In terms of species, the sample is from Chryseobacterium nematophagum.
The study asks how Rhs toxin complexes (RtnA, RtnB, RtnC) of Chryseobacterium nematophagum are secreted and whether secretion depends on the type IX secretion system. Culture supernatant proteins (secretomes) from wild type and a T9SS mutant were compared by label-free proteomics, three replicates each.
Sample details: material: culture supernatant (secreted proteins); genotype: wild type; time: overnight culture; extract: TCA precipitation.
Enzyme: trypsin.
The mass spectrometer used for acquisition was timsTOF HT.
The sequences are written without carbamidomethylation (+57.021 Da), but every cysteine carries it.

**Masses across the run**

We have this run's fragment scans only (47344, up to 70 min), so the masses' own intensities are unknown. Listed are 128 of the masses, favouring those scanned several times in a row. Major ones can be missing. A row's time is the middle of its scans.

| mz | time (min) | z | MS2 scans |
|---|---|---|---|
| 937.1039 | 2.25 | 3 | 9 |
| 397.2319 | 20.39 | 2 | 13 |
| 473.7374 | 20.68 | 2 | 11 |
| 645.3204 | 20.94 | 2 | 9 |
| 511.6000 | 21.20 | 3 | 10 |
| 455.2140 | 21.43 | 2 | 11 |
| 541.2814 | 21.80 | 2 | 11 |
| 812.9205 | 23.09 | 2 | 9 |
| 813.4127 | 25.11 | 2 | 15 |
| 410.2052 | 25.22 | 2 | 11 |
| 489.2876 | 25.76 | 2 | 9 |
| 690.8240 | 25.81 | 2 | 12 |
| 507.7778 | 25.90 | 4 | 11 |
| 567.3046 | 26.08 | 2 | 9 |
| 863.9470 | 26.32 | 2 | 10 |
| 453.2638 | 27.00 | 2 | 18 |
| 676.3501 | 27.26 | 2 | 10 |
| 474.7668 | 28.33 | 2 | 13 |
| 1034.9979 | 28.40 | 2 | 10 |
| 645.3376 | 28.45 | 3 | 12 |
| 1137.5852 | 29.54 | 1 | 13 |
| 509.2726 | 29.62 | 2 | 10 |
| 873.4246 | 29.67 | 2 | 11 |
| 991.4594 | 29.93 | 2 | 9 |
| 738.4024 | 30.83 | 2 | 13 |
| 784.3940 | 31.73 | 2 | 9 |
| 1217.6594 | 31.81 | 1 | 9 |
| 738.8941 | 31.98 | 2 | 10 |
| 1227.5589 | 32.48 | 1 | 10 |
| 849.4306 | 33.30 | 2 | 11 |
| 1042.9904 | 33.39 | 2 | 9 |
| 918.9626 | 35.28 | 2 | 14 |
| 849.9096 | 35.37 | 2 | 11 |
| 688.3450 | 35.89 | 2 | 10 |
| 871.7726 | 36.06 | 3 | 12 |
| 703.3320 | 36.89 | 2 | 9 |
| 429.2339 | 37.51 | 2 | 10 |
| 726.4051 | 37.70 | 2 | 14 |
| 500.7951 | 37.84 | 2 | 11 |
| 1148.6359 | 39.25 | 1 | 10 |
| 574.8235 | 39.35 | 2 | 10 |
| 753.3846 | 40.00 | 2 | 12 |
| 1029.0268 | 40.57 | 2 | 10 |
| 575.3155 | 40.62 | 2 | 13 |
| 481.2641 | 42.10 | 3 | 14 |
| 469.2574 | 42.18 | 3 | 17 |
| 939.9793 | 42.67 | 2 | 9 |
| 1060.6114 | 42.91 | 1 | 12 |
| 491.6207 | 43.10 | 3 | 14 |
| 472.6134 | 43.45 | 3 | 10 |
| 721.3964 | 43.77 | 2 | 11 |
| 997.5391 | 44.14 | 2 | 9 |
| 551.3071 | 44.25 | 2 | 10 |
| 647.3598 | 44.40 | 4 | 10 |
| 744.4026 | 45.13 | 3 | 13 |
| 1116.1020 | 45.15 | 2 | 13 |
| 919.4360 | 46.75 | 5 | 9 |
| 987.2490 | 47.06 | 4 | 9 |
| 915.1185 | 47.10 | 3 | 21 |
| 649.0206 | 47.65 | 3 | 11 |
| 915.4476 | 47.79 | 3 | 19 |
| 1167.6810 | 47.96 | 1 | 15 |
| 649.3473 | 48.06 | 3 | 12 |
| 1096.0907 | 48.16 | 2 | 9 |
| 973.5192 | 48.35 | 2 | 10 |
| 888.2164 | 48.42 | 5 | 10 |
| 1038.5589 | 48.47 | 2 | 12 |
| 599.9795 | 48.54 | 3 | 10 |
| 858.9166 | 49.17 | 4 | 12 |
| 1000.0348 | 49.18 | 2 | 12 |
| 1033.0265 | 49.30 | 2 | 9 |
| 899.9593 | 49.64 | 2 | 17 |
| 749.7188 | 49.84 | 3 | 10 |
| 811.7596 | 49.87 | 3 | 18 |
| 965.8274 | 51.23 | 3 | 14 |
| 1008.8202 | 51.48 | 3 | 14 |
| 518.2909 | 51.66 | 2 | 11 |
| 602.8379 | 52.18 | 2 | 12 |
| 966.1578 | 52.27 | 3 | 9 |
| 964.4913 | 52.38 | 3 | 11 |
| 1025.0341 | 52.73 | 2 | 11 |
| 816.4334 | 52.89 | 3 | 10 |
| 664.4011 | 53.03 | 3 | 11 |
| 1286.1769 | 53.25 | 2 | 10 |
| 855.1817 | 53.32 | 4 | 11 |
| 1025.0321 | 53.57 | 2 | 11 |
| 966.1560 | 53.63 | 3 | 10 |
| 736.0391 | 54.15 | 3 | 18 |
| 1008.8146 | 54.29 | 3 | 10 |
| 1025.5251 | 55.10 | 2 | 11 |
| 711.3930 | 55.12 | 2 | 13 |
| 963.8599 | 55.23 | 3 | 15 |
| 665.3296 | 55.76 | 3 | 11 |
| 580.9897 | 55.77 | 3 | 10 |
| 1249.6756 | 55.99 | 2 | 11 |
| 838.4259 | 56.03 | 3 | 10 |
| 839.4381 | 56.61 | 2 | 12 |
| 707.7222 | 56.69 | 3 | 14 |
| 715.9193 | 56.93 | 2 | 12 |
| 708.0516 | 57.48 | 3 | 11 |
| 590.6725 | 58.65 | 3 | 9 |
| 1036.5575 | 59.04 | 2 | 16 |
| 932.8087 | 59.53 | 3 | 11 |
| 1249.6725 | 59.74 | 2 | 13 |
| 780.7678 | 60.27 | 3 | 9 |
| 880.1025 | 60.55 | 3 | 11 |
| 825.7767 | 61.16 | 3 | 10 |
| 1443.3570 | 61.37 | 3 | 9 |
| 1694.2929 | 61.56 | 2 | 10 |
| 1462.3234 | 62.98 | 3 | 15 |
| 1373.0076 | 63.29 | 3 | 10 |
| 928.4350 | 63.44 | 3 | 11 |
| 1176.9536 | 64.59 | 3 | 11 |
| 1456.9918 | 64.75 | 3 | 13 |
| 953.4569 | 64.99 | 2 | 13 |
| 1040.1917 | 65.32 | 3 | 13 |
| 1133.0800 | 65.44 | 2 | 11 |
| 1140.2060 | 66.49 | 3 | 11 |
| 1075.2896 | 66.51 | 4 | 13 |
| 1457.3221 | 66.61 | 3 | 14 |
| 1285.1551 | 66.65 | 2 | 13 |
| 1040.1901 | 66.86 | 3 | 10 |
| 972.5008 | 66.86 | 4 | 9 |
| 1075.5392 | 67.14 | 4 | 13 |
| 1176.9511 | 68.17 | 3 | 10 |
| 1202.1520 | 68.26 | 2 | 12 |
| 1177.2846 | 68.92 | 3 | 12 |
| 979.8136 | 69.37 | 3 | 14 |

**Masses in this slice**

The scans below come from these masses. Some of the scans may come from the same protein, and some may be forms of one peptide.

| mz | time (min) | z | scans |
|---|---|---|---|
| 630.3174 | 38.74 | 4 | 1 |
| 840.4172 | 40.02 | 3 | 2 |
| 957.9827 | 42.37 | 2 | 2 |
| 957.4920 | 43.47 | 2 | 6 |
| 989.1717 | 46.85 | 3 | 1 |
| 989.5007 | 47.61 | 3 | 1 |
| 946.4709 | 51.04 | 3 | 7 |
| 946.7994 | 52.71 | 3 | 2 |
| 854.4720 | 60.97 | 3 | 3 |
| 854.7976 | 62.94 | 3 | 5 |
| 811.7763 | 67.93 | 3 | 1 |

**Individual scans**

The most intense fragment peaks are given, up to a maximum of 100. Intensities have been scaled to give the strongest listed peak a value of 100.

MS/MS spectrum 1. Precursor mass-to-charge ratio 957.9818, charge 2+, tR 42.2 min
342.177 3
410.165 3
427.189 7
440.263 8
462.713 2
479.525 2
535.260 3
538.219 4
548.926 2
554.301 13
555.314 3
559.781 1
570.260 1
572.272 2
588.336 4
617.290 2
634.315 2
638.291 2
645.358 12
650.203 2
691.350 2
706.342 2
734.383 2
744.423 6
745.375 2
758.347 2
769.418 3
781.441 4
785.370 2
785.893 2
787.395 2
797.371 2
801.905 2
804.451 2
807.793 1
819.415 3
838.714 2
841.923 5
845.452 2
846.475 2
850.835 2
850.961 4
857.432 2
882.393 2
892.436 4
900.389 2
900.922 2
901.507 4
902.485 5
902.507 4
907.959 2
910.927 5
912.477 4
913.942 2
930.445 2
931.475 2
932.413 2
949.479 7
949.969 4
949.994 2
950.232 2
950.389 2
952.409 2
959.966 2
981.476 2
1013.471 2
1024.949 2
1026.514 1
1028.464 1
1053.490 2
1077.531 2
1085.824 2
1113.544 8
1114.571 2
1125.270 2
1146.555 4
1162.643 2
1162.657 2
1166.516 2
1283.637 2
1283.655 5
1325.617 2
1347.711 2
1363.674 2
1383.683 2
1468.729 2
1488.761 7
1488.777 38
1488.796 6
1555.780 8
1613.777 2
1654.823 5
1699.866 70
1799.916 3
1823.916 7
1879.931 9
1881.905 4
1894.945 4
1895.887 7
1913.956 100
Leading candidate: TNPNPNN(deam)FLGTVGNVEVK - 0.85; alternatively TNPNPN(deam)NFLGTVGNVEVK - 0.15
Protein: Uncharacterized protein (D1632_11755, A0A3M7L6F0)
Fragment ions under the best match: 588.336 (y(5)), 645.358 (y(6) +G), 744.423 (y(7) +V), 902.485 (y(9) +GT), 1162.643 (y(11) +FL), 1488.777 (y(14) +PNN(deam)), 801.905 (y(15)++ +N), 1699.866 (y(16) +P), 427.189 (b(4)), 638.291 (b(6) +PN), 900.389 (b(8) +N(deam)F), 1013.471 (b(9) +L), 841.923 (y(16)-NH3++), 410.165 (b(4)-NH3), 949.479 (parent-NH3++)

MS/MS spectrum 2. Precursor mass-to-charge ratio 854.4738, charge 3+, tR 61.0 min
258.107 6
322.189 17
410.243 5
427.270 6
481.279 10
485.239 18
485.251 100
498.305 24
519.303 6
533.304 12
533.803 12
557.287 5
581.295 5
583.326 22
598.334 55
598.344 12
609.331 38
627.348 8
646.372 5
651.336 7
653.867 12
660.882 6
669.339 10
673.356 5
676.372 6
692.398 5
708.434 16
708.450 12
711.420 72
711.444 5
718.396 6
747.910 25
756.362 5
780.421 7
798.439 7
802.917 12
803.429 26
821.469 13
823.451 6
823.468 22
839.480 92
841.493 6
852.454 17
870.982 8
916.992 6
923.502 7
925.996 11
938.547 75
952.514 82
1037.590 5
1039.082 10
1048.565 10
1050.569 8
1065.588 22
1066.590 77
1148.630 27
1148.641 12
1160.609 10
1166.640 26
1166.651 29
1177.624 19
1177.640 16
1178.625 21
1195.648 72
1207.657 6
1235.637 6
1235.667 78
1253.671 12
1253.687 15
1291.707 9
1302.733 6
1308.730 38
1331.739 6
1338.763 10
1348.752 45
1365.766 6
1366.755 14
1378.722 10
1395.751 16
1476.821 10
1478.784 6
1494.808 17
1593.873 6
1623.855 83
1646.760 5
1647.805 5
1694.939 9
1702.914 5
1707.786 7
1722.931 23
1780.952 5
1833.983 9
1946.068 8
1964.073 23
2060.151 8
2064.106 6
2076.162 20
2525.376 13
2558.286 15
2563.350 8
Leading candidate: KALNAPIDELTSLQEVQILYFR - 0.99
Protein: Uncharacterized protein (D1632_11755, A0A3M7L6F0)
Fragment ions: 322.189 (y(2) +FR), 485.251 (y(3) +Y), 598.334 (y(4) +L), 711.420 (y(5) +I), 839.480 (y(6) +Q), 938.547 (y(7) +V), 1195.648 (y(9) +QE), 1308.730 (y(10) +L), 1395.751 (y(11) +S), 2064.106 (y(17)), 427.270 (b(4)), 498.305 (b(5) +A), 708.434 (b(7) +PI), 823.468 (b(8) +D), 952.514 (b(9) +E), 1065.588 (b(10) +L), 533.304 (b(10)++), 1166.640 (b(11) +T), 1253.671 (b(12) +S), 627.348 (b(12)++), 1366.755 (b(13) +L), 1494.808 (b(14) +Q), 747.910 (b(14)++), 1623.855 (b(15) +E), 1722.931 (b(16) +V), 925.996 (b(17)++ +Q), 1964.073 (b(18) +I), 1039.082 (b(19)++ +L), 1050.569 (y(8)-NH3), 1177.640 (y(9)-H2O), 1178.625 (y(9)-NH3), 1291.707 (y(10)-NH3), 1378.722 (y(11)-NH3), 1478.784 (y(12)-H2O), 410.243 (b(4)-NH3), 481.279 (b(5)-NH3), 1048.565 (b(10)-NH3), 1148.630 (b(11)-H2O), 1235.667 (b(12)-H2O), 1348.752 (b(13)-H2O), 1476.821 (b(14)-H2O), 803.429 (b(15)-H2O++), 1833.983 (b(17)-NH3), 916.992 (b(17)-H2O++), 1946.068 (b(18)-H2O), 2060.151 (b(19)-NH3), 1338.763 (a(13)), 1694.939 (a(16)), 258.107 (int QE), 485.239 (int QEVQ), 533.803 (b(10)++ isotope)

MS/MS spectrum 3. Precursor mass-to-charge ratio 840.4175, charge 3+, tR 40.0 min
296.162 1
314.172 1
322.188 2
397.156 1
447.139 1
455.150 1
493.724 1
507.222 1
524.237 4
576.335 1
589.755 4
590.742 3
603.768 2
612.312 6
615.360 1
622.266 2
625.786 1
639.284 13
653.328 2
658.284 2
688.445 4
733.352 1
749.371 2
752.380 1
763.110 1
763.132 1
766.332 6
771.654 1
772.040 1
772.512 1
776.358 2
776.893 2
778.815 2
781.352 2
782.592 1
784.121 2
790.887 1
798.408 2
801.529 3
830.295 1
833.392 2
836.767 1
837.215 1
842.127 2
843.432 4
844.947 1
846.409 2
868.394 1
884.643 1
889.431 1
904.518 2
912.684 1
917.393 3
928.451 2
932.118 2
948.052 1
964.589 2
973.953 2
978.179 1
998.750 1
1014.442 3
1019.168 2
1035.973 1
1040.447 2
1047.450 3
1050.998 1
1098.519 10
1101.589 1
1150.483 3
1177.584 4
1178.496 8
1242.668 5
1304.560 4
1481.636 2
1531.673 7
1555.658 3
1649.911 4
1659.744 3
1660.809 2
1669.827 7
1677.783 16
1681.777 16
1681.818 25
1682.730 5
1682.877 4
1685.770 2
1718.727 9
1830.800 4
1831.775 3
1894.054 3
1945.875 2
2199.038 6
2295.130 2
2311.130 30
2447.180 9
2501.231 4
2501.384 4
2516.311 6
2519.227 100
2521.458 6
Leading candidate: AHLTDDQHQ(deam)MVYDYLISVNKK - 0.80; alternatively AHLTDDQ(deam)HQMVYDYLISVNKK - 0.05
Protein: Cytochrome C (D1631_04240, A0A3M7TCC1)
Fragment ions under the best match: 688.445 (y(6)), 801.529 (y(7) +L), 964.589 (y(8) +Y), 1242.668 (y(10) +YD), 733.352 (y(18)+++), 2311.130 (y(19) +L), 322.188 (b(3) +AHL), 781.352 (b(7)), 1047.450 (b(9) +HQ(deam)), 524.237 (b(9)++), 1178.496 (b(10) +M), 589.755 (b(10)++), 639.284 (b(11)++ +V), 1555.658 (b(13) +YD), 1718.727 (b(14) +Y), 1831.775 (b(15) +L), 2519.227 (parent)

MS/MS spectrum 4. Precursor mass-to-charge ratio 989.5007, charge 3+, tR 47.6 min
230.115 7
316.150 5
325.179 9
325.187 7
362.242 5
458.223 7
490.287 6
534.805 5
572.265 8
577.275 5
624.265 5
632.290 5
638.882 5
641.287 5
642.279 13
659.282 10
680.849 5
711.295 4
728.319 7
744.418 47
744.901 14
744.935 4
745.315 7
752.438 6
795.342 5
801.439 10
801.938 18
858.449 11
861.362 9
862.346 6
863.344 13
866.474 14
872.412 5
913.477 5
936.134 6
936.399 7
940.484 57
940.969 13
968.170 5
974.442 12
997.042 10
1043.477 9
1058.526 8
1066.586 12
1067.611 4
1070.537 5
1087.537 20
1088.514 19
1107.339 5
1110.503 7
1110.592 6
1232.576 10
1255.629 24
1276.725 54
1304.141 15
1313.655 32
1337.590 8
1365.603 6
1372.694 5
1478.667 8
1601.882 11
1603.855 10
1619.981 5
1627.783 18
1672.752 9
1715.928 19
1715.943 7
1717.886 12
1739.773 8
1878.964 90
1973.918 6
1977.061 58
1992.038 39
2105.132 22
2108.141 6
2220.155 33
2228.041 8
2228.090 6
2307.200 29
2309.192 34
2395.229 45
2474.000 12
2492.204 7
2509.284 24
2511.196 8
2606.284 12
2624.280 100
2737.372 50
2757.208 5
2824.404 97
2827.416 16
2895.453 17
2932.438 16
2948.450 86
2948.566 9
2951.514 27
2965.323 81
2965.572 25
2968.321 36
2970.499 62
Leading candidate: AASIDNSSDLIYNNPNPISLNFTAASKK isolated at M+1 - 0.90
Protein: Uncharacterized protein (D1632_11755, A0A3M7L6F0)
Fragment ions: 362.242 (y(3) +SKK), 752.438 (y(7)), 866.474 (y(8) +N), 490.287 (y(9)++ +L), 1066.586 (y(10) +S), 1276.725 (y(12) +PI), 744.418 (y(14)++ +PN), 1601.882 (y(15) +N), 801.439 (y(15)++), 1715.928 (y(16) +N), 858.449 (y(16)++), 1878.964 (y(17) +Y), 1992.038 (y(18) +I), 2105.132 (y(19) +L), 2220.155 (y(20) +D), 1110.592 (y(20)++), 2307.200 (y(21) +S), 230.115 (b(3) +AAS), 458.223 (b(5) +ID), 572.265 (b(6) +N), 861.362 (b(9) +SSD), 974.442 (b(10) +L), 1087.537 (b(11) +I), 1478.667 (b(14) +YNN), 2606.284 (y(24)-NH3), 325.187 (b(4)-H2O), 641.287 (b(7)-H2O), 642.279 (b(7)-NH3), 728.319 (b(8)-H2O), 1232.576 (b(12)-H2O), 1672.752 (b(16)-NH3), 316.150 (int SID), 801.938 (y(15)++ isotope)

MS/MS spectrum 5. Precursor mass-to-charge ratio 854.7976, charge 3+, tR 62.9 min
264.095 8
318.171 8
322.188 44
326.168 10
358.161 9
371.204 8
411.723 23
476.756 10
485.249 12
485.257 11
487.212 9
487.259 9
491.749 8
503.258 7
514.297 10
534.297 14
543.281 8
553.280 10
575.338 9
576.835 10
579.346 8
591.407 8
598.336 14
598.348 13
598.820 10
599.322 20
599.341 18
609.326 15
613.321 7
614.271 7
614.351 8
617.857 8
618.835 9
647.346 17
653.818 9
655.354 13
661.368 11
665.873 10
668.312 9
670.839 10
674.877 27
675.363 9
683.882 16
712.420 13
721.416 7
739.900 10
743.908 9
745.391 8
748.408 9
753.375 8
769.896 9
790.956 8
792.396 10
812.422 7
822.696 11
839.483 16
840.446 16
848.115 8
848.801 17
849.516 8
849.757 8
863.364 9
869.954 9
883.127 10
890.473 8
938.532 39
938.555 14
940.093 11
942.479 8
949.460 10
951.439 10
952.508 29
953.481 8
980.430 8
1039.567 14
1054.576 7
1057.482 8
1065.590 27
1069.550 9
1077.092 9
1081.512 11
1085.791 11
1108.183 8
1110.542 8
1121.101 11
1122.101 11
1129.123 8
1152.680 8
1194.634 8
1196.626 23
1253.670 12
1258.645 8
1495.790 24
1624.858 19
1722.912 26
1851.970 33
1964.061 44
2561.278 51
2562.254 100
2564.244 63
Compared with scan 2, the neutral mass is about 0.97 Da heavier. Recurring here: scan 2's b(9), b(10), b(12), y(2), y(3), y(4), y(6) and y(7). Moved by the same mass, divided by the ion's charge: scan 2's b(14) to 1495.790, b(14)++ to 748.408, b(15) to 1624.858, b(19)++ to 1039.567, y(9) to 1196.626.
Leading candidate: KALNAPIDELTSLQ(deam)EVQILYFR - 0.99
Protein: Uncharacterized protein (D1632_11755, A0A3M7L6F0)
Fragment ions: 322.188 (y(2) +FR), 485.249 (y(3) +Y), 598.336 (y(4) +L), 839.483 (y(6) +QI), 938.555 (y(7) +V), 534.297 (y(8)++ +E), 1196.626 (y(9) +Q(deam)), 598.820 (y(9)++), 655.354 (y(10)++ +L), 952.508 (b(9)), 476.756 (b(9)++), 1065.590 (b(10) +L), 1253.670 (b(12) +TS), 683.882 (b(13)++ +L), 1495.790 (b(14) +Q(deam)), 748.408 (b(14)++), 1624.858 (b(15) +E), 1851.970 (b(17) +VQ), 1039.567 (b(19)++ +IL), 1121.101 (b(20)++ +Y), 1194.634 (b(21)++ +F), 411.723 (y(6)-NH3++), 1722.912 (y(14)-NH3), 618.835 (b(12)-NH3++), 674.877 (b(13)-H2O++), 675.363 (b(13)-NH3++), 739.900 (b(14)-NH3++), 848.801 (parent-H2O+++), 326.168 (int PID), 358.161 (int IDE)

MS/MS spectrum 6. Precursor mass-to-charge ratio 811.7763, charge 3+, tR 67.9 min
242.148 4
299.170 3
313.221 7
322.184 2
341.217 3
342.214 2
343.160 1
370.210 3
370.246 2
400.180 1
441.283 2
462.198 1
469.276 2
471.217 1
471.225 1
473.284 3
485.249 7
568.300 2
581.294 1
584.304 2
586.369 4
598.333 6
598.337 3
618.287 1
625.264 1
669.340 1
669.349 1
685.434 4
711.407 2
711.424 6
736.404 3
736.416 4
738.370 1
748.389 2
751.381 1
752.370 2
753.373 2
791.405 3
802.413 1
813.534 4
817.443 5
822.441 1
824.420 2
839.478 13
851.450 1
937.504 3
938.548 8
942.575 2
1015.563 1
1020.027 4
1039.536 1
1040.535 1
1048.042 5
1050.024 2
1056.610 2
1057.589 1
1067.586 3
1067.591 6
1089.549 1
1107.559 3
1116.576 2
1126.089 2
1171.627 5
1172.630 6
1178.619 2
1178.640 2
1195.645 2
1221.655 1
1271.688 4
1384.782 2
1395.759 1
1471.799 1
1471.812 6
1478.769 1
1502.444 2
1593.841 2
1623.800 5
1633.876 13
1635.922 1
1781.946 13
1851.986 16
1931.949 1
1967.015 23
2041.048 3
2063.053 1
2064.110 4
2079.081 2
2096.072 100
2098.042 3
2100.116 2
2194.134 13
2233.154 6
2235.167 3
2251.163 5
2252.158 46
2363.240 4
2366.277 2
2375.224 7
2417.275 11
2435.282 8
Against scan 2, this peptide measures about 128.09 Da lighter. The peaks in common include that scan's y(3), y(4), y(5), y(6), y(7), y(9), y(11) and y(17). Shifted by that mass: scan 2's b(4) to 299.170 (b(3) here), b(5) to 370.210 (b(4) here), b(9) to 824.420 (b(8) here), b(10) to 937.504 (b(9) here).
Leading candidate: ALNAPIDELTSLQEVQILYFR - 0.99
Protein: Uncharacterized protein (D1632_11755, A0A3M7L6F0)
Fragment ions: 322.184 (y(2) +FR), 485.249 (y(3) +Y), 598.333 (y(4) +L), 711.424 (y(5) +I), 839.478 (y(6) +Q), 938.548 (y(7) +V), 1067.586 (y(8) +E), 1195.645 (y(9) +Q), 1395.759 (y(11) +SL), 1967.015 (y(16)), 2064.110 (y(17) +P), 299.170 (b(3) +ALN), 370.210 (b(4) +A), 824.420 (b(8)), 937.504 (b(9) +L), 822.441 (y(6)-NH3), 1178.619 (y(9)-NH3), 1116.576 (y(19)-NH3++), 1172.630 (y(20)-H2O++), 1107.559 (b(11)-H2O), 1221.655 (b(12)-NH3), 342.214 (a(4))
Looks chimeric with: ALGVGADAFYSLVDNEKVIIQGR, 3+, precursor 812.43. Ions: 242.148 (b(3)), 341.217 (b(4)), 469.276 (b(6)), 473.284 (y(4)), 584.304 (b(7)), 586.369 (y(5)), 685.434 (y(6)), 802.413 (b(9)), 813.534 (y(7)), 942.575 (y(8)), 1056.610 (y(9)), 1851.986 (y(16)), 2194.134 (y(20)), 2251.163 (y(21))

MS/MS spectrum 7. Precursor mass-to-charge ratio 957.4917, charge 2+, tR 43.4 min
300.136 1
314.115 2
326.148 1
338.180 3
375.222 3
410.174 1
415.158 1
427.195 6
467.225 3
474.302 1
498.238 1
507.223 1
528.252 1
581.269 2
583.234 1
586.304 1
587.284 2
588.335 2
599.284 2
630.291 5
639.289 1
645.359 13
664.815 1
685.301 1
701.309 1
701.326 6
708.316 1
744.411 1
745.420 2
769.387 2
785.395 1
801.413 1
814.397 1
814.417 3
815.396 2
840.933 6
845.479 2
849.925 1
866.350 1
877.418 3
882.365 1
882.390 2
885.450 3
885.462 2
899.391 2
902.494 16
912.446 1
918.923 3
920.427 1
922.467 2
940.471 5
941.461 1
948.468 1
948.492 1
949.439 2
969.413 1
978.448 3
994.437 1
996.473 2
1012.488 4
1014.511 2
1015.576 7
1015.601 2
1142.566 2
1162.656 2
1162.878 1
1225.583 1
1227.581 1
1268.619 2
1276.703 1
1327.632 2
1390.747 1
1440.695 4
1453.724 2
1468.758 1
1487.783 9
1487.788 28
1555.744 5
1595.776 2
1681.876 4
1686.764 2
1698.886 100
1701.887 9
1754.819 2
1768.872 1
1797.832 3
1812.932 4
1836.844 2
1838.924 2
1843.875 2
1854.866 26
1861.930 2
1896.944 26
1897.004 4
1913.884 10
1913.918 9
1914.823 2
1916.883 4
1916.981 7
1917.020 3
Against scan 1, the neutral mass is about 0.98 Da lighter. The peaks in common include scan 1's b(4), y(5), y(6), y(7), y(9) and y(11). Moved by the same mass, divided by the ion's charge: scan 1's b(8) to 899.391, b(9) to 1012.488, y(14) to 1487.783, y(15)++ to 801.413, y(16) to 1698.886.
Leading candidate: TNPNPNNFLGTVGNVEVK - 0.99
Protein: Uncharacterized protein (D1632_11755, A0A3M7L6F0)
Fragment ions: 375.222 (y(3) +EVK), 474.302 (y(4) +V), 588.335 (y(5) +N), 645.359 (y(6) +G), 744.411 (y(7) +V), 845.479 (y(8) +T), 902.494 (y(9) +G), 1015.576 (y(10) +L), 1162.656 (y(11) +F), 1276.703 (y(12) +N), 1390.747 (y(13) +N), 1487.783 (y(14) +P), 801.413 (y(15)++ +N), 1698.886 (y(16) +P), 1812.932 (y(17) +N), 427.195 (b(4)), 899.391 (b(8)), 1012.488 (b(9) +L), 1440.695 (b(14)), 885.462 (y(9)-NH3), 1681.876 (y(16)-NH3), 840.933 (y(16)-H2O++), 410.174 (b(4)-NH3), 507.223 (b(5)-NH3), 882.365 (b(8)-NH3), 948.492 (parent-H2O++), 326.148 (int NPN), 586.304 (int PNNFL)

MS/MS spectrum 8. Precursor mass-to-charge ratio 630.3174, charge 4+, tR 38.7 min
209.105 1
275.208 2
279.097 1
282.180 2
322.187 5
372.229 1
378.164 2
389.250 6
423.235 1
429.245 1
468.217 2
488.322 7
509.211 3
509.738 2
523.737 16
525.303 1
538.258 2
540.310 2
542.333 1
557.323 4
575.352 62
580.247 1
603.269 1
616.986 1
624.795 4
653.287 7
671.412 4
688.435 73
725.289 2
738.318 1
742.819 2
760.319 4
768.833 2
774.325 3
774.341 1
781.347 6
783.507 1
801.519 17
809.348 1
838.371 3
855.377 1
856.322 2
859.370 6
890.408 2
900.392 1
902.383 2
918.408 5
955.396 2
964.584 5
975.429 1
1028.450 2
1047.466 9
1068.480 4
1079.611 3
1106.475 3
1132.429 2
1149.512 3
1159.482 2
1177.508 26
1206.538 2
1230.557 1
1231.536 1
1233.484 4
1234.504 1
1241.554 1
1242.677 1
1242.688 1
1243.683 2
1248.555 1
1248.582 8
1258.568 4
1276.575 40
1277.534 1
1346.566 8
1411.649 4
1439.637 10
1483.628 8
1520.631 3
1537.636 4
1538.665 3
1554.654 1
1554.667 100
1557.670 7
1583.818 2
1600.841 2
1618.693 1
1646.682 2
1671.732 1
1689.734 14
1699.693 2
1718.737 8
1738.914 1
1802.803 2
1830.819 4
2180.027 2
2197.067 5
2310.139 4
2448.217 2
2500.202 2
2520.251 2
Leading candidate: AHLTDDQHQMVYDYLISVNKK - 0.99
Protein: Cytochrome C (D1631_04240, A0A3M7TCC1)
Fragment ions: 275.208 (y(2) +KK), 389.250 (y(3) +N), 488.322 (y(4) +V), 575.352 (y(5) +S), 688.435 (y(6) +I), 801.519 (y(7) +L), 964.584 (y(8) +Y), 1079.611 (y(9) +D), 540.310 (y(9)++), 1242.677 (y(10) +Y), 1600.841 (y(13) +QMV), 2197.067 (y(18)), 2310.139 (y(19) +L), 209.105 (b(2) +AH), 322.187 (b(3) +L), 423.235 (b(4) +T), 538.258 (b(5) +D), 653.287 (b(6) +D), 781.347 (b(7) +Q), 918.408 (b(8) +H), 523.737 (b(9)++ +Q), 1177.508 (b(10) +M), 1276.575 (b(11) +V), 1439.637 (b(12) +Y), 1554.667 (b(13) +D), 859.370 (b(14)++ +Y), 1830.819 (b(15) +L), 372.229 (y(3)-NH3), 671.412 (y(6)-NH3), 783.507 (y(7)-H2O), 1583.818 (y(13)-NH3), 2180.027 (y(18)-NH3), 900.392 (b(8)-H2O), 1028.450 (b(9)-H2O), 580.247 (b(10)-H2O++), 1258.568 (b(11)-H2O), 1537.636 (b(13)-NH3), 768.833 (b(13)-H2O++), 890.408 (a(8)), 1149.512 (a(10)), 1248.582 (a(11)), 1411.649 (a(12)), 279.097 (int YD), 378.164 (int VYD), 429.245 (int SVNK), 509.211 (int DQHQ), 1243.683 (y(10) isotope)

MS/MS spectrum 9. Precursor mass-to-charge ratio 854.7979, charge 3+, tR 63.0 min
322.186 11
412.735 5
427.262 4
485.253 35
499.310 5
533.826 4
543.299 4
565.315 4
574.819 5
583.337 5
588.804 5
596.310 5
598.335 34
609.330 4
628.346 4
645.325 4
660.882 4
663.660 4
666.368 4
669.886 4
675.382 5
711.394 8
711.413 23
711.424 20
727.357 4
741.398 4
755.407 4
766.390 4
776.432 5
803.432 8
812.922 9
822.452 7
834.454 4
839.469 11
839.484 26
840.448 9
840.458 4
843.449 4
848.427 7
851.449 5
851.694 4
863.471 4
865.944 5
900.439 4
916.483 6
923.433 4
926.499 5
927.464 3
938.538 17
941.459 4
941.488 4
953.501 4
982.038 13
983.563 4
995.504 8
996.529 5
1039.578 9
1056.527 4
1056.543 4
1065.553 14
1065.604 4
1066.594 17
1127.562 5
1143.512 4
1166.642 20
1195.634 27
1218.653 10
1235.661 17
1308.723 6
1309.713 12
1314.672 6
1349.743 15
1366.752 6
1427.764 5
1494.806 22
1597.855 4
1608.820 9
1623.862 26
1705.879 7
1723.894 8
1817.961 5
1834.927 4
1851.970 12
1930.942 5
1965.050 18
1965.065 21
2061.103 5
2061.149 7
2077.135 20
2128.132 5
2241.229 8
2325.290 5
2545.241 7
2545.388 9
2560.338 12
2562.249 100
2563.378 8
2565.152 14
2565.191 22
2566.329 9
Leading candidate: KALNAPIDELTSLQEVQILYFR isolated at M+1 - 0.55; alternatively KALNAPIDELTSLQ(deam)EVQILYFR - 0.25; alternatively anything else - 0.20
Protein: Uncharacterized protein (D1632_11755, A0A3M7L6F0)
Fragment ions under the best match: 322.186 (y(2) +FR), 485.253 (y(3) +Y), 598.335 (y(4) +L), 711.424 (y(5) +I), 839.484 (y(6) +Q), 938.538 (y(7) +V), 1195.634 (y(9) +QE), 1308.723 (y(10) +L), 427.262 (b(4)), 1065.604 (b(10)), 1166.642 (b(11) +T), 1366.752 (b(13) +SL), 1494.806 (b(14) +Q), 1623.862 (b(15) +E), 2077.135 (b(19)), 822.452 (y(6)-NH3), 574.819 (b(11)-H2O++), 1235.661 (b(12)-H2O), 1349.743 (b(13)-NH3), 675.382 (b(13)-NH3++), 803.432 (b(15)-H2O++), 1705.879 (b(16)-NH3)

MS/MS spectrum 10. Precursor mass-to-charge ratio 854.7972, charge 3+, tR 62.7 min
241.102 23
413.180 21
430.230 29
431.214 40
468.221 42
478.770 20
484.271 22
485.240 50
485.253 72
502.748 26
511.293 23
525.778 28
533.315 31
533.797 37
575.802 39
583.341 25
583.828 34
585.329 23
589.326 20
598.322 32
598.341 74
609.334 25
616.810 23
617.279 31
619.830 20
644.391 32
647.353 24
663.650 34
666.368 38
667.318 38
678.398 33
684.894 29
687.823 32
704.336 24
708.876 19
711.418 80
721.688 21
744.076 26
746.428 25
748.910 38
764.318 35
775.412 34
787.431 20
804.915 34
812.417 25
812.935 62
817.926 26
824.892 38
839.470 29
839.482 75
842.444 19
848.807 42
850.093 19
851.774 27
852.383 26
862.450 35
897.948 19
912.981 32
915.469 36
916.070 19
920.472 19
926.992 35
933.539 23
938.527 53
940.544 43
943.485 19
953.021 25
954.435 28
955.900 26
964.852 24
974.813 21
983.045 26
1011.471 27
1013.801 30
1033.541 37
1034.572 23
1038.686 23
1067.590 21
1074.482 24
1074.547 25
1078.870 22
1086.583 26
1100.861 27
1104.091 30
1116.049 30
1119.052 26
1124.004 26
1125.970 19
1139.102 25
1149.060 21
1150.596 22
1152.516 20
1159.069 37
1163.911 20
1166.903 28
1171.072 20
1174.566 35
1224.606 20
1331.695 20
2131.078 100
Leading candidate: KALN(deam)APIDELTSLQEVQILYFR - 0.50; alternatively KALNAPIDELTSLQ(deam)EVQILYFR - 0.20; alternatively anything else - 0.30
Protein: Uncharacterized protein (D1632_11755, A0A3M7L6F0), if the peptide is right
Fragment ions under the best match: 485.253 (y(3) +YFR), 598.341 (y(4) +L), 711.418 (y(5) +I), 839.482 (y(6) +Q), 938.527 (y(7) +V), 1067.590 (y(8) +E), 598.322 (y(9)++ +Q), 748.910 (y(12)++ +TSL), 533.797 (b(10)++), 812.935 (b(15)++), 862.450 (b(16)++ +V), 983.045 (b(18)++ +QI), 468.221 (y(3)-NH3), 525.778 (y(8)-NH3++), 589.326 (y(9)-H2O++), 1150.596 (b(11)-NH3), 575.802 (b(11)-NH3++), 848.807 (parent-H2O+++), 430.230 (int TSLQ), 431.214 (int ELTS), 485.240 (int QEVQ)

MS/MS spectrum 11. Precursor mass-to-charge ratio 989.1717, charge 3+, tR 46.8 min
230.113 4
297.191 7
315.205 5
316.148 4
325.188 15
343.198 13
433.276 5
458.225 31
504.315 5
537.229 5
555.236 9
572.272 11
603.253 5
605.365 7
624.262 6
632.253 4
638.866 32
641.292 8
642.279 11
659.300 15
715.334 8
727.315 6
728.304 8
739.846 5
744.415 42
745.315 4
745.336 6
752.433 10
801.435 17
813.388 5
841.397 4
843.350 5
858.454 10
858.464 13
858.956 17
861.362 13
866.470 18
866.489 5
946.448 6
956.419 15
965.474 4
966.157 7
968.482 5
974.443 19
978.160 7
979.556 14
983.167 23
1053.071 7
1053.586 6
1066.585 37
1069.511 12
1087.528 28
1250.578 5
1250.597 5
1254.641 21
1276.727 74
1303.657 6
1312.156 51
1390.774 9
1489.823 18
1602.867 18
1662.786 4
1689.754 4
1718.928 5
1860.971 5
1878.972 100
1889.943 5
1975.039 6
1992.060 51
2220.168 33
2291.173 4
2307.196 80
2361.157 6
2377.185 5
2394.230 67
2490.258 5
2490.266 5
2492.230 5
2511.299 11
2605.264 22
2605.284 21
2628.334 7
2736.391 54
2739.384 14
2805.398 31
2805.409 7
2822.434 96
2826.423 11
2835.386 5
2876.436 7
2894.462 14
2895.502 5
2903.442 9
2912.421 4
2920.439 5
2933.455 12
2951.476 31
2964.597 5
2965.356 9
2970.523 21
Leading candidate: AASIDNSSDLIYNNPNPISLNFTAASKK - 0.99
Protein: Uncharacterized protein (D1632_11755, A0A3M7L6F0)
Fragment ions: 433.276 (y(4)), 504.315 (y(5) +A), 605.365 (y(6) +T), 752.433 (y(7) +F), 866.470 (y(8) +N), 979.556 (y(9) +L), 1066.585 (y(10) +S), 1276.727 (y(12) +PI), 638.866 (y(12)++), 1390.774 (y(13) +N), 744.415 (y(14)++ +P), 801.435 (y(15)++ +N), 858.454 (y(16)++ +N), 1878.972 (y(17) +Y), 1992.060 (y(18) +I), 1053.071 (y(19)++ +L), 2220.168 (y(20) +D), 2307.196 (y(21) +S), 2394.230 (y(22) +S), 1254.641 (y(23)++ +N), 1312.156 (y(24)++ +D), 2736.391 (y(25) +I), 2894.462 (y(27) +AS), 230.113 (b(3) +AAS), 343.198 (b(4) +I), 458.225 (b(5) +D), 572.272 (b(6) +N), 659.300 (b(7) +S), 861.362 (b(9) +SD), 974.443 (b(10) +L), 1087.528 (b(11) +I), 1250.597 (b(12) +Y), 1689.754 (b(16)), 2361.157 (b(22)), 1860.971 (y(17)-H2O), 1975.039 (y(18)-NH3), 2377.185 (y(22)-NH3), 2490.266 (y(23)-H2O), 2605.284 (y(24)-H2O), 1303.657 (y(24)-NH3++), 2805.409 (y(26)-H2O), 2876.436 (y(27)-H2O), 325.188 (b(4)-H2O), 555.236 (b(6)-NH3), 641.292 (b(7)-H2O), 642.279 (b(7)-NH3), 843.350 (b(9)-H2O), 1069.511 (b(11)-H2O), 315.205 (a(4)), 946.448 (a(10)), 983.167 (parent-H2O+++), 316.148 (int SID), 858.956 (y(16)++ isotope)

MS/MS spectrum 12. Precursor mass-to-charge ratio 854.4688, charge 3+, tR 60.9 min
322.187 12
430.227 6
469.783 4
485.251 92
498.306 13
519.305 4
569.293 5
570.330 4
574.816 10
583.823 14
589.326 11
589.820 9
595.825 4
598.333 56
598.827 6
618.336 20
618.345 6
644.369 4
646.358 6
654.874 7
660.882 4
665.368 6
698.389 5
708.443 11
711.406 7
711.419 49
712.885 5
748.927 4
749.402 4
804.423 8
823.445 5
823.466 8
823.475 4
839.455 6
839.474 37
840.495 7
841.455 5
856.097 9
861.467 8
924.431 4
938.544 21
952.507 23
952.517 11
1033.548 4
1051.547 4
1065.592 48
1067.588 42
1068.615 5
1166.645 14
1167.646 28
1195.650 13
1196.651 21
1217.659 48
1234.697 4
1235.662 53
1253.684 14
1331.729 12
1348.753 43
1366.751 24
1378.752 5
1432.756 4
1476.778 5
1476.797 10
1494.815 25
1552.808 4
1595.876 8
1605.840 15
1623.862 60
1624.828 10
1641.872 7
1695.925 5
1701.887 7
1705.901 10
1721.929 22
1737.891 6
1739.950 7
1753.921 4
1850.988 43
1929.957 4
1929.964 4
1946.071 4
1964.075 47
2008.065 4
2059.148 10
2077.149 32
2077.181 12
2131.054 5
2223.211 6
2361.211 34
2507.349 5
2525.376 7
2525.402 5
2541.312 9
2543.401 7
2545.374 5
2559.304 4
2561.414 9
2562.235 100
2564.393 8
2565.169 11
The same precursor as scan 2 and at about the same time. The peaks in common include that scan's b(18), y(2), y(3), y(4), y(5), y(6), y(7) and y(9).
Leading candidate: KALNAPIDELTSLQEVQILYFR - 0.99
Protein: Uncharacterized protein (D1632_11755, A0A3M7L6F0)
Fragment ions: 322.187 (y(2) +FR), 485.251 (y(3) +Y), 598.333 (y(4) +L), 711.419 (y(5) +I), 839.474 (y(6) +Q), 938.544 (y(7) +V), 469.783 (y(7)++), 1067.588 (y(8) +E), 1195.650 (y(9) +Q), 654.874 (y(10)++ +L), 698.389 (y(11)++ +S), 498.306 (b(5)), 708.443 (b(7) +PI), 823.466 (b(8) +D), 952.507 (b(9) +E), 1065.592 (b(10) +L), 1166.645 (b(11) +T), 583.823 (b(11)++), 1253.684 (b(12) +S), 1366.751 (b(13) +L), 1494.815 (b(14) +Q), 1623.862 (b(15) +E), 1850.988 (b(17) +VQ), 1964.075 (b(18) +I), 2077.149 (b(19) +L), 589.326 (y(9)-H2O++), 589.820 (y(9)-NH3++), 646.358 (y(10)-NH3++), 1378.752 (y(11)-NH3), 1721.929 (y(14)-NH3), 861.467 (y(14)-NH3++), 574.816 (b(11)-H2O++), 1235.662 (b(12)-H2O), 618.336 (b(12)-H2O++), 1348.753 (b(13)-H2O), 1476.797 (b(14)-H2O), 1605.840 (b(15)-H2O), 1705.901 (b(16)-NH3), 1946.071 (b(18)-H2O), 2059.148 (b(19)-H2O), 2223.211 (b(20)-NH3), 2561.414 (parent), 430.227 (int TSLQ)

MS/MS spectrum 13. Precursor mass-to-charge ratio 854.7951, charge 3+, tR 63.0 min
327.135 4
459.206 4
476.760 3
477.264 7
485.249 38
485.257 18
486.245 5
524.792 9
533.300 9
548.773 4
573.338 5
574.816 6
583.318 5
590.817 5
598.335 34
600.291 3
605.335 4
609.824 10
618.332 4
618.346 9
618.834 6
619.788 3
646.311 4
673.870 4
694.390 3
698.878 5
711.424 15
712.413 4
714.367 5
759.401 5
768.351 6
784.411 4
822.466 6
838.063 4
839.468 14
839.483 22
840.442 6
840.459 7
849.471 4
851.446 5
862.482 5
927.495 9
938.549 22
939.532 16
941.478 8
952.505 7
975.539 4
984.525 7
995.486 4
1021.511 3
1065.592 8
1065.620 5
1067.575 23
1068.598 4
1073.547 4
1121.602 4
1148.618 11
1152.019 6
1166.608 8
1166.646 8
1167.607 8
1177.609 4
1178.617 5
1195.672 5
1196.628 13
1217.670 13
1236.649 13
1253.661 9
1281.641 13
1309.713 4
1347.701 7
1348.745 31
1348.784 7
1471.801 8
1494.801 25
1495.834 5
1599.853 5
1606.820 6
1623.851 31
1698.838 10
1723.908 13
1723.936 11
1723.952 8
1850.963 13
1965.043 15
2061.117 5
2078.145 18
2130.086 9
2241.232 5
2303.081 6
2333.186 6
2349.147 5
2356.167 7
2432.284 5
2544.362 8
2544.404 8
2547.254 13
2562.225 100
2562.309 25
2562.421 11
The same precursor as scan 5 and at about the same time. Shared peaks include that scan's b(9)++, b(10), b(12), y(3), y(4), y(6), y(7) and y(9).
Leading candidate: KALNAPIDELTSLQ(deam)EVQILYFR - 0.90; alternatively KALNAPIDELTSLQEVQ(deam)ILYFR - 0.10
Protein: Uncharacterized protein (D1632_11755, A0A3M7L6F0)
Fragment ions under the best match: 485.249 (y(3) +YFR), 598.335 (y(4) +L), 711.424 (y(5) +I), 839.483 (y(6) +Q), 938.549 (y(7) +V), 1067.575 (y(8) +E), 1196.628 (y(9) +Q(deam)), 1309.713 (y(10) +L), 698.878 (y(11)++ +S), 984.525 (y(16)++), 1217.670 (y(21)++), 952.505 (b(9)), 476.760 (b(9)++), 1065.592 (b(10) +L), 533.300 (b(10)++), 1166.646 (b(11) +T), 1253.661 (b(12) +S), 1723.908 (b(16)), 1965.043 (b(18) +QI), 2078.145 (b(19) +L), 2241.232 (b(20) +Y), 694.390 (y(5)-NH3), 822.466 (y(6)-NH3), 1178.617 (y(9)-H2O), 524.792 (b(10)-NH3++), 1148.618 (b(11)-H2O), 574.816 (b(11)-H2O++), 1236.649 (b(12)-NH3), 618.332 (b(12)-H2O++), 618.834 (b(12)-NH3++), 1348.745 (b(13)-H2O), 1606.820 (b(15)-H2O), 2061.117 (b(19)-NH3), 459.206 (int DELT)

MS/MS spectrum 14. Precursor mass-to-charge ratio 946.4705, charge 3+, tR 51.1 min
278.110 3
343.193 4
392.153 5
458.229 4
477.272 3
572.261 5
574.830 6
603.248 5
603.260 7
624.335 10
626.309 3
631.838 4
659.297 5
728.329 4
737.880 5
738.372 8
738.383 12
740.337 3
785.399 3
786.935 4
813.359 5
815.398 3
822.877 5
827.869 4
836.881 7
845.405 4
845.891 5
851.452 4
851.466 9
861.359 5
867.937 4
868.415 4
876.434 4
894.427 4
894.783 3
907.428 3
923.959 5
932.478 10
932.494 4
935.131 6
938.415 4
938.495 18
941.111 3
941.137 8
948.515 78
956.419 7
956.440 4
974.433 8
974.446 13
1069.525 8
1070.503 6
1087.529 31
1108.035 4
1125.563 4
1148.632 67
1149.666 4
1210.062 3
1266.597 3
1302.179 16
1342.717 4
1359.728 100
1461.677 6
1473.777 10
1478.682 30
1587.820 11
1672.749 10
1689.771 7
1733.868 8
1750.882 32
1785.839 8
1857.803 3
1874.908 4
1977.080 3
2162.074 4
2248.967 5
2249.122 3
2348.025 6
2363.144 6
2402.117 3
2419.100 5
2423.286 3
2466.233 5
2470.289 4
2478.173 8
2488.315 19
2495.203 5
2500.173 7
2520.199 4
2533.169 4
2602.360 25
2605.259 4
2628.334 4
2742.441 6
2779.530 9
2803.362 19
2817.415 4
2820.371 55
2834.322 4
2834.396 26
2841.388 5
Compared with scan 11, this peptide measures about 128.10 Da lighter. Recurring here: scan 11's b(4), b(5), b(6), b(7), b(9), b(10), b(11) and b(16). Shifted by that mass: scan 11's y(6) to 477.272 (y(5) here), y(7) to 624.335 (y(6) here), y(8) to 738.383 (y(7) here), y(9) to 851.466 (y(8) here), y(10) to 938.495 (y(9) here).
Leading candidate: AASIDNSSDLIYNNPNPISLNFTAASK - 0.99
Protein: Uncharacterized protein (D1632_11755, A0A3M7L6F0)
Fragment ions: 477.272 (y(5)), 624.335 (y(6) +F), 738.383 (y(7) +N), 851.466 (y(8) +L), 938.495 (y(9) +S), 1148.632 (y(11) +PI), 574.830 (y(11)++), 631.838 (y(12)++ +N), 1359.728 (y(13) +P), 1473.777 (y(14) +N), 1587.820 (y(15) +N), 1750.882 (y(16) +Y), 932.478 (y(17)++ +I), 1977.080 (y(18) +L), 2495.203 (y(23)), 343.193 (b(4)), 458.229 (b(5) +D), 572.261 (b(6) +N), 659.297 (b(7) +S), 861.359 (b(9) +SD), 974.446 (b(10) +L), 1087.529 (b(11) +I), 1478.682 (b(14) +YNN), 1689.771 (b(16) +PN), 1342.717 (y(13)-NH3), 785.399 (y(15)-H2O++), 1733.868 (y(16)-NH3), 923.959 (y(17)-NH3++), 2162.074 (y(20)-NH3), 2249.122 (y(21)-NH3), 2363.144 (y(22)-NH3), 2478.173 (y(23)-NH3), 728.329 (b(8)-H2O), 956.440 (b(10)-H2O), 1069.525 (b(11)-H2O), 1070.503 (b(11)-NH3), 1461.677 (b(14)-NH3), 1672.749 (b(16)-NH3)

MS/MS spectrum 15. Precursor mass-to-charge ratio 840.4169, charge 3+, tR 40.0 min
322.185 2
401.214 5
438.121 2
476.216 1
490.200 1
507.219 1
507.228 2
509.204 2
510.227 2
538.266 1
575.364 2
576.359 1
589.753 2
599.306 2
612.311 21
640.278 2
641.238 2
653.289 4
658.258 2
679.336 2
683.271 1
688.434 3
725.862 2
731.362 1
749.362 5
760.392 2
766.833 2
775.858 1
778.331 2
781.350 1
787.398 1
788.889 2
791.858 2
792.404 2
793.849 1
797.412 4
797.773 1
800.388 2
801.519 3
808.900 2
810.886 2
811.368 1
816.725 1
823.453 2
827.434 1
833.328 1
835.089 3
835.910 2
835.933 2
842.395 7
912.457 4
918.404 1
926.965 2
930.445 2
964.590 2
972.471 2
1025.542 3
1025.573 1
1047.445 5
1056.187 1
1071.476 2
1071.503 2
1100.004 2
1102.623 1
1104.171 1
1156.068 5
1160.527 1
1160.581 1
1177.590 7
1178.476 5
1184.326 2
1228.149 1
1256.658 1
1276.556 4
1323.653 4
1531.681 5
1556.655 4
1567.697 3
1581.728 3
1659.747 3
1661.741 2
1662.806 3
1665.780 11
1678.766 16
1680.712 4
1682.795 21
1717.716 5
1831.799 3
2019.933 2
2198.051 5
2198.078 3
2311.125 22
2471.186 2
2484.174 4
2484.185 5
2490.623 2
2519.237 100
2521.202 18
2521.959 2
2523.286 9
Relative to scan 8, the neutral mass is about 0.99 Da heavier. Shared peaks include scan 8's b(3), b(5), b(6), b(7), b(8), y(6), y(7) and y(8). Moved by the same mass: scan 8's b(10) to 1178.476, b(15) to 1831.799, y(18) to 2198.051, y(19) to 2311.125.
Leading candidate: AHLTDDQHQ(deam)MVYDYLISVNKK - 0.98
Protein: Cytochrome C (D1631_04240, A0A3M7TCC1)
Fragment ions: 688.434 (y(6)), 801.519 (y(7) +L), 964.590 (y(8) +Y), 2198.051 (y(18)), 2311.125 (y(19) +L), 1156.068 (y(19)++), 322.185 (b(3) +AHL), 538.266 (b(5) +TD), 653.289 (b(6) +D), 781.350 (b(7) +Q), 918.404 (b(8) +H), 1047.445 (b(9) +Q(deam)), 1178.476 (b(10) +M), 589.753 (b(10)++), 778.331 (b(13)++ +VYD), 1831.799 (b(15) +YL), 792.404 (y(13)-H2O++), 2519.237 (parent)

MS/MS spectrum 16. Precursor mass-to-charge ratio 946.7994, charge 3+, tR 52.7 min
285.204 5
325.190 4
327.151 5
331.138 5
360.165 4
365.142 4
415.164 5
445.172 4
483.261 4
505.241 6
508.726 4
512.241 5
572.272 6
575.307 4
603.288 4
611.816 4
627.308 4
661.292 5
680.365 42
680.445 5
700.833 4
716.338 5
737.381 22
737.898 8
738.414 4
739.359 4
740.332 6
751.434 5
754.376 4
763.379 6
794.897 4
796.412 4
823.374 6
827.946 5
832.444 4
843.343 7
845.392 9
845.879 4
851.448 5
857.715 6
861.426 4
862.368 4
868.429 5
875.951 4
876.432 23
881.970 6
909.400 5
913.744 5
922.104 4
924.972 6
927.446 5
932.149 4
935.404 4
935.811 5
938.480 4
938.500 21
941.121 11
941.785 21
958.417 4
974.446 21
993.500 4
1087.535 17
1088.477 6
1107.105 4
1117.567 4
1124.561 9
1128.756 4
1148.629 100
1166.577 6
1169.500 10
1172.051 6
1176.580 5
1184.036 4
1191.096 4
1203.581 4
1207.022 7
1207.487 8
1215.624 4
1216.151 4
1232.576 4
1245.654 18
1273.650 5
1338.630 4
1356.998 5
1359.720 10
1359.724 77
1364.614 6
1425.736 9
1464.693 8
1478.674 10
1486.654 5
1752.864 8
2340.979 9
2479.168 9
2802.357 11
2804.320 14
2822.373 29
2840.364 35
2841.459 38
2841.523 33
Against scan 14, the neutral mass is about 0.99 Da heavier. Recurring here: that scan's b(6), b(10), b(11), y(8), y(9), y(11) and y(13).
Leading candidate: AASIDNSSDLIYNN(deam)PNPISLNFTAASK - 0.55; alternatively AASIDNSSDLIYN(deam)NPNPISLNFTAASK - 0.30
Protein: Uncharacterized protein (D1632_11755, A0A3M7L6F0)
Fragment ions under the best match: 851.448 (y(8)), 938.500 (y(9) +S), 1148.629 (y(11) +PI), 1359.724 (y(13) +PN), 680.365 (y(13)++), 794.897 (y(15)++ +NN(deam)), 876.432 (y(16)++ +Y), 1191.096 (y(22)++), 572.272 (b(6)), 974.446 (b(10)), 1087.535 (b(11) +I), 1364.614 (b(13) +YN), 1245.654 (y(12)-NH3), 2479.168 (y(23)-NH3), 325.190 (b(4)-H2O), 843.343 (b(9)-H2O), 1232.576 (b(12)-H2O), 941.121 (parent-NH3+++)

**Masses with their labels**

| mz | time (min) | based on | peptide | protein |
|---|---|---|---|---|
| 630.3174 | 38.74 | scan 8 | AHLTDDQHQMVYDYLISVNKK | Cytochrome C (A0A3M7TCC1) |
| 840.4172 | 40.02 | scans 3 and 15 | AHLTDDQHQ(deam)MVYDYLISVNKK | Cytochrome C (A0A3M7TCC1) |
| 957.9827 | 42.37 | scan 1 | TNPNPNN(deam)FLGTVGNVEVK (site uncertain) | Uncharacterized protein (A0A3M7L6F0) |
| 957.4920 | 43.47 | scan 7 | TNPNPNNFLGTVGNVEVK | Uncharacterized protein (A0A3M7L6F0) |
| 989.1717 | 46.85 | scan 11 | AASIDNSSDLIYNNPNPISLNFTAASKK | Uncharacterized protein (A0A3M7L6F0) |
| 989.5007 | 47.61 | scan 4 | AASIDNSSDLIYNNPNPISLNFTAASKK isolated at M+1 | Uncharacterized protein (A0A3M7L6F0) |
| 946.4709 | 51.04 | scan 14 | AASIDNSSDLIYNNPNPISLNFTAASK | Uncharacterized protein (A0A3M7L6F0) |
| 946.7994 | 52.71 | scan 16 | AASIDNSSDLIYNN(deam)PNPISLNFTAASK (site uncertain) | Uncharacterized protein (A0A3M7L6F0) |
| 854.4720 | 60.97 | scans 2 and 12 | KALNAPIDELTSLQEVQILYFR | Uncharacterized protein (A0A3M7L6F0) |
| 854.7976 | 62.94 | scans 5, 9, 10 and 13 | KALNAPIDELTSLQ(deam)EVQILYFR | Uncharacterized protein (A0A3M7L6F0) |
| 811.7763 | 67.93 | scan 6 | ALNAPIDELTSLQEVQILYFR | Uncharacterized protein (A0A3M7L6F0) |

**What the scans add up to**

- Scans 1, 2, 4, 5, 6, 7, 9, 11, 12, 13, 14 and 16: 5 peptides of Uncharacterized protein (D1632_11755, A0A3M7L6F0). These scans cover residues 39-87 and 125-142 of its 278 residues. Scan 10 may belong here too.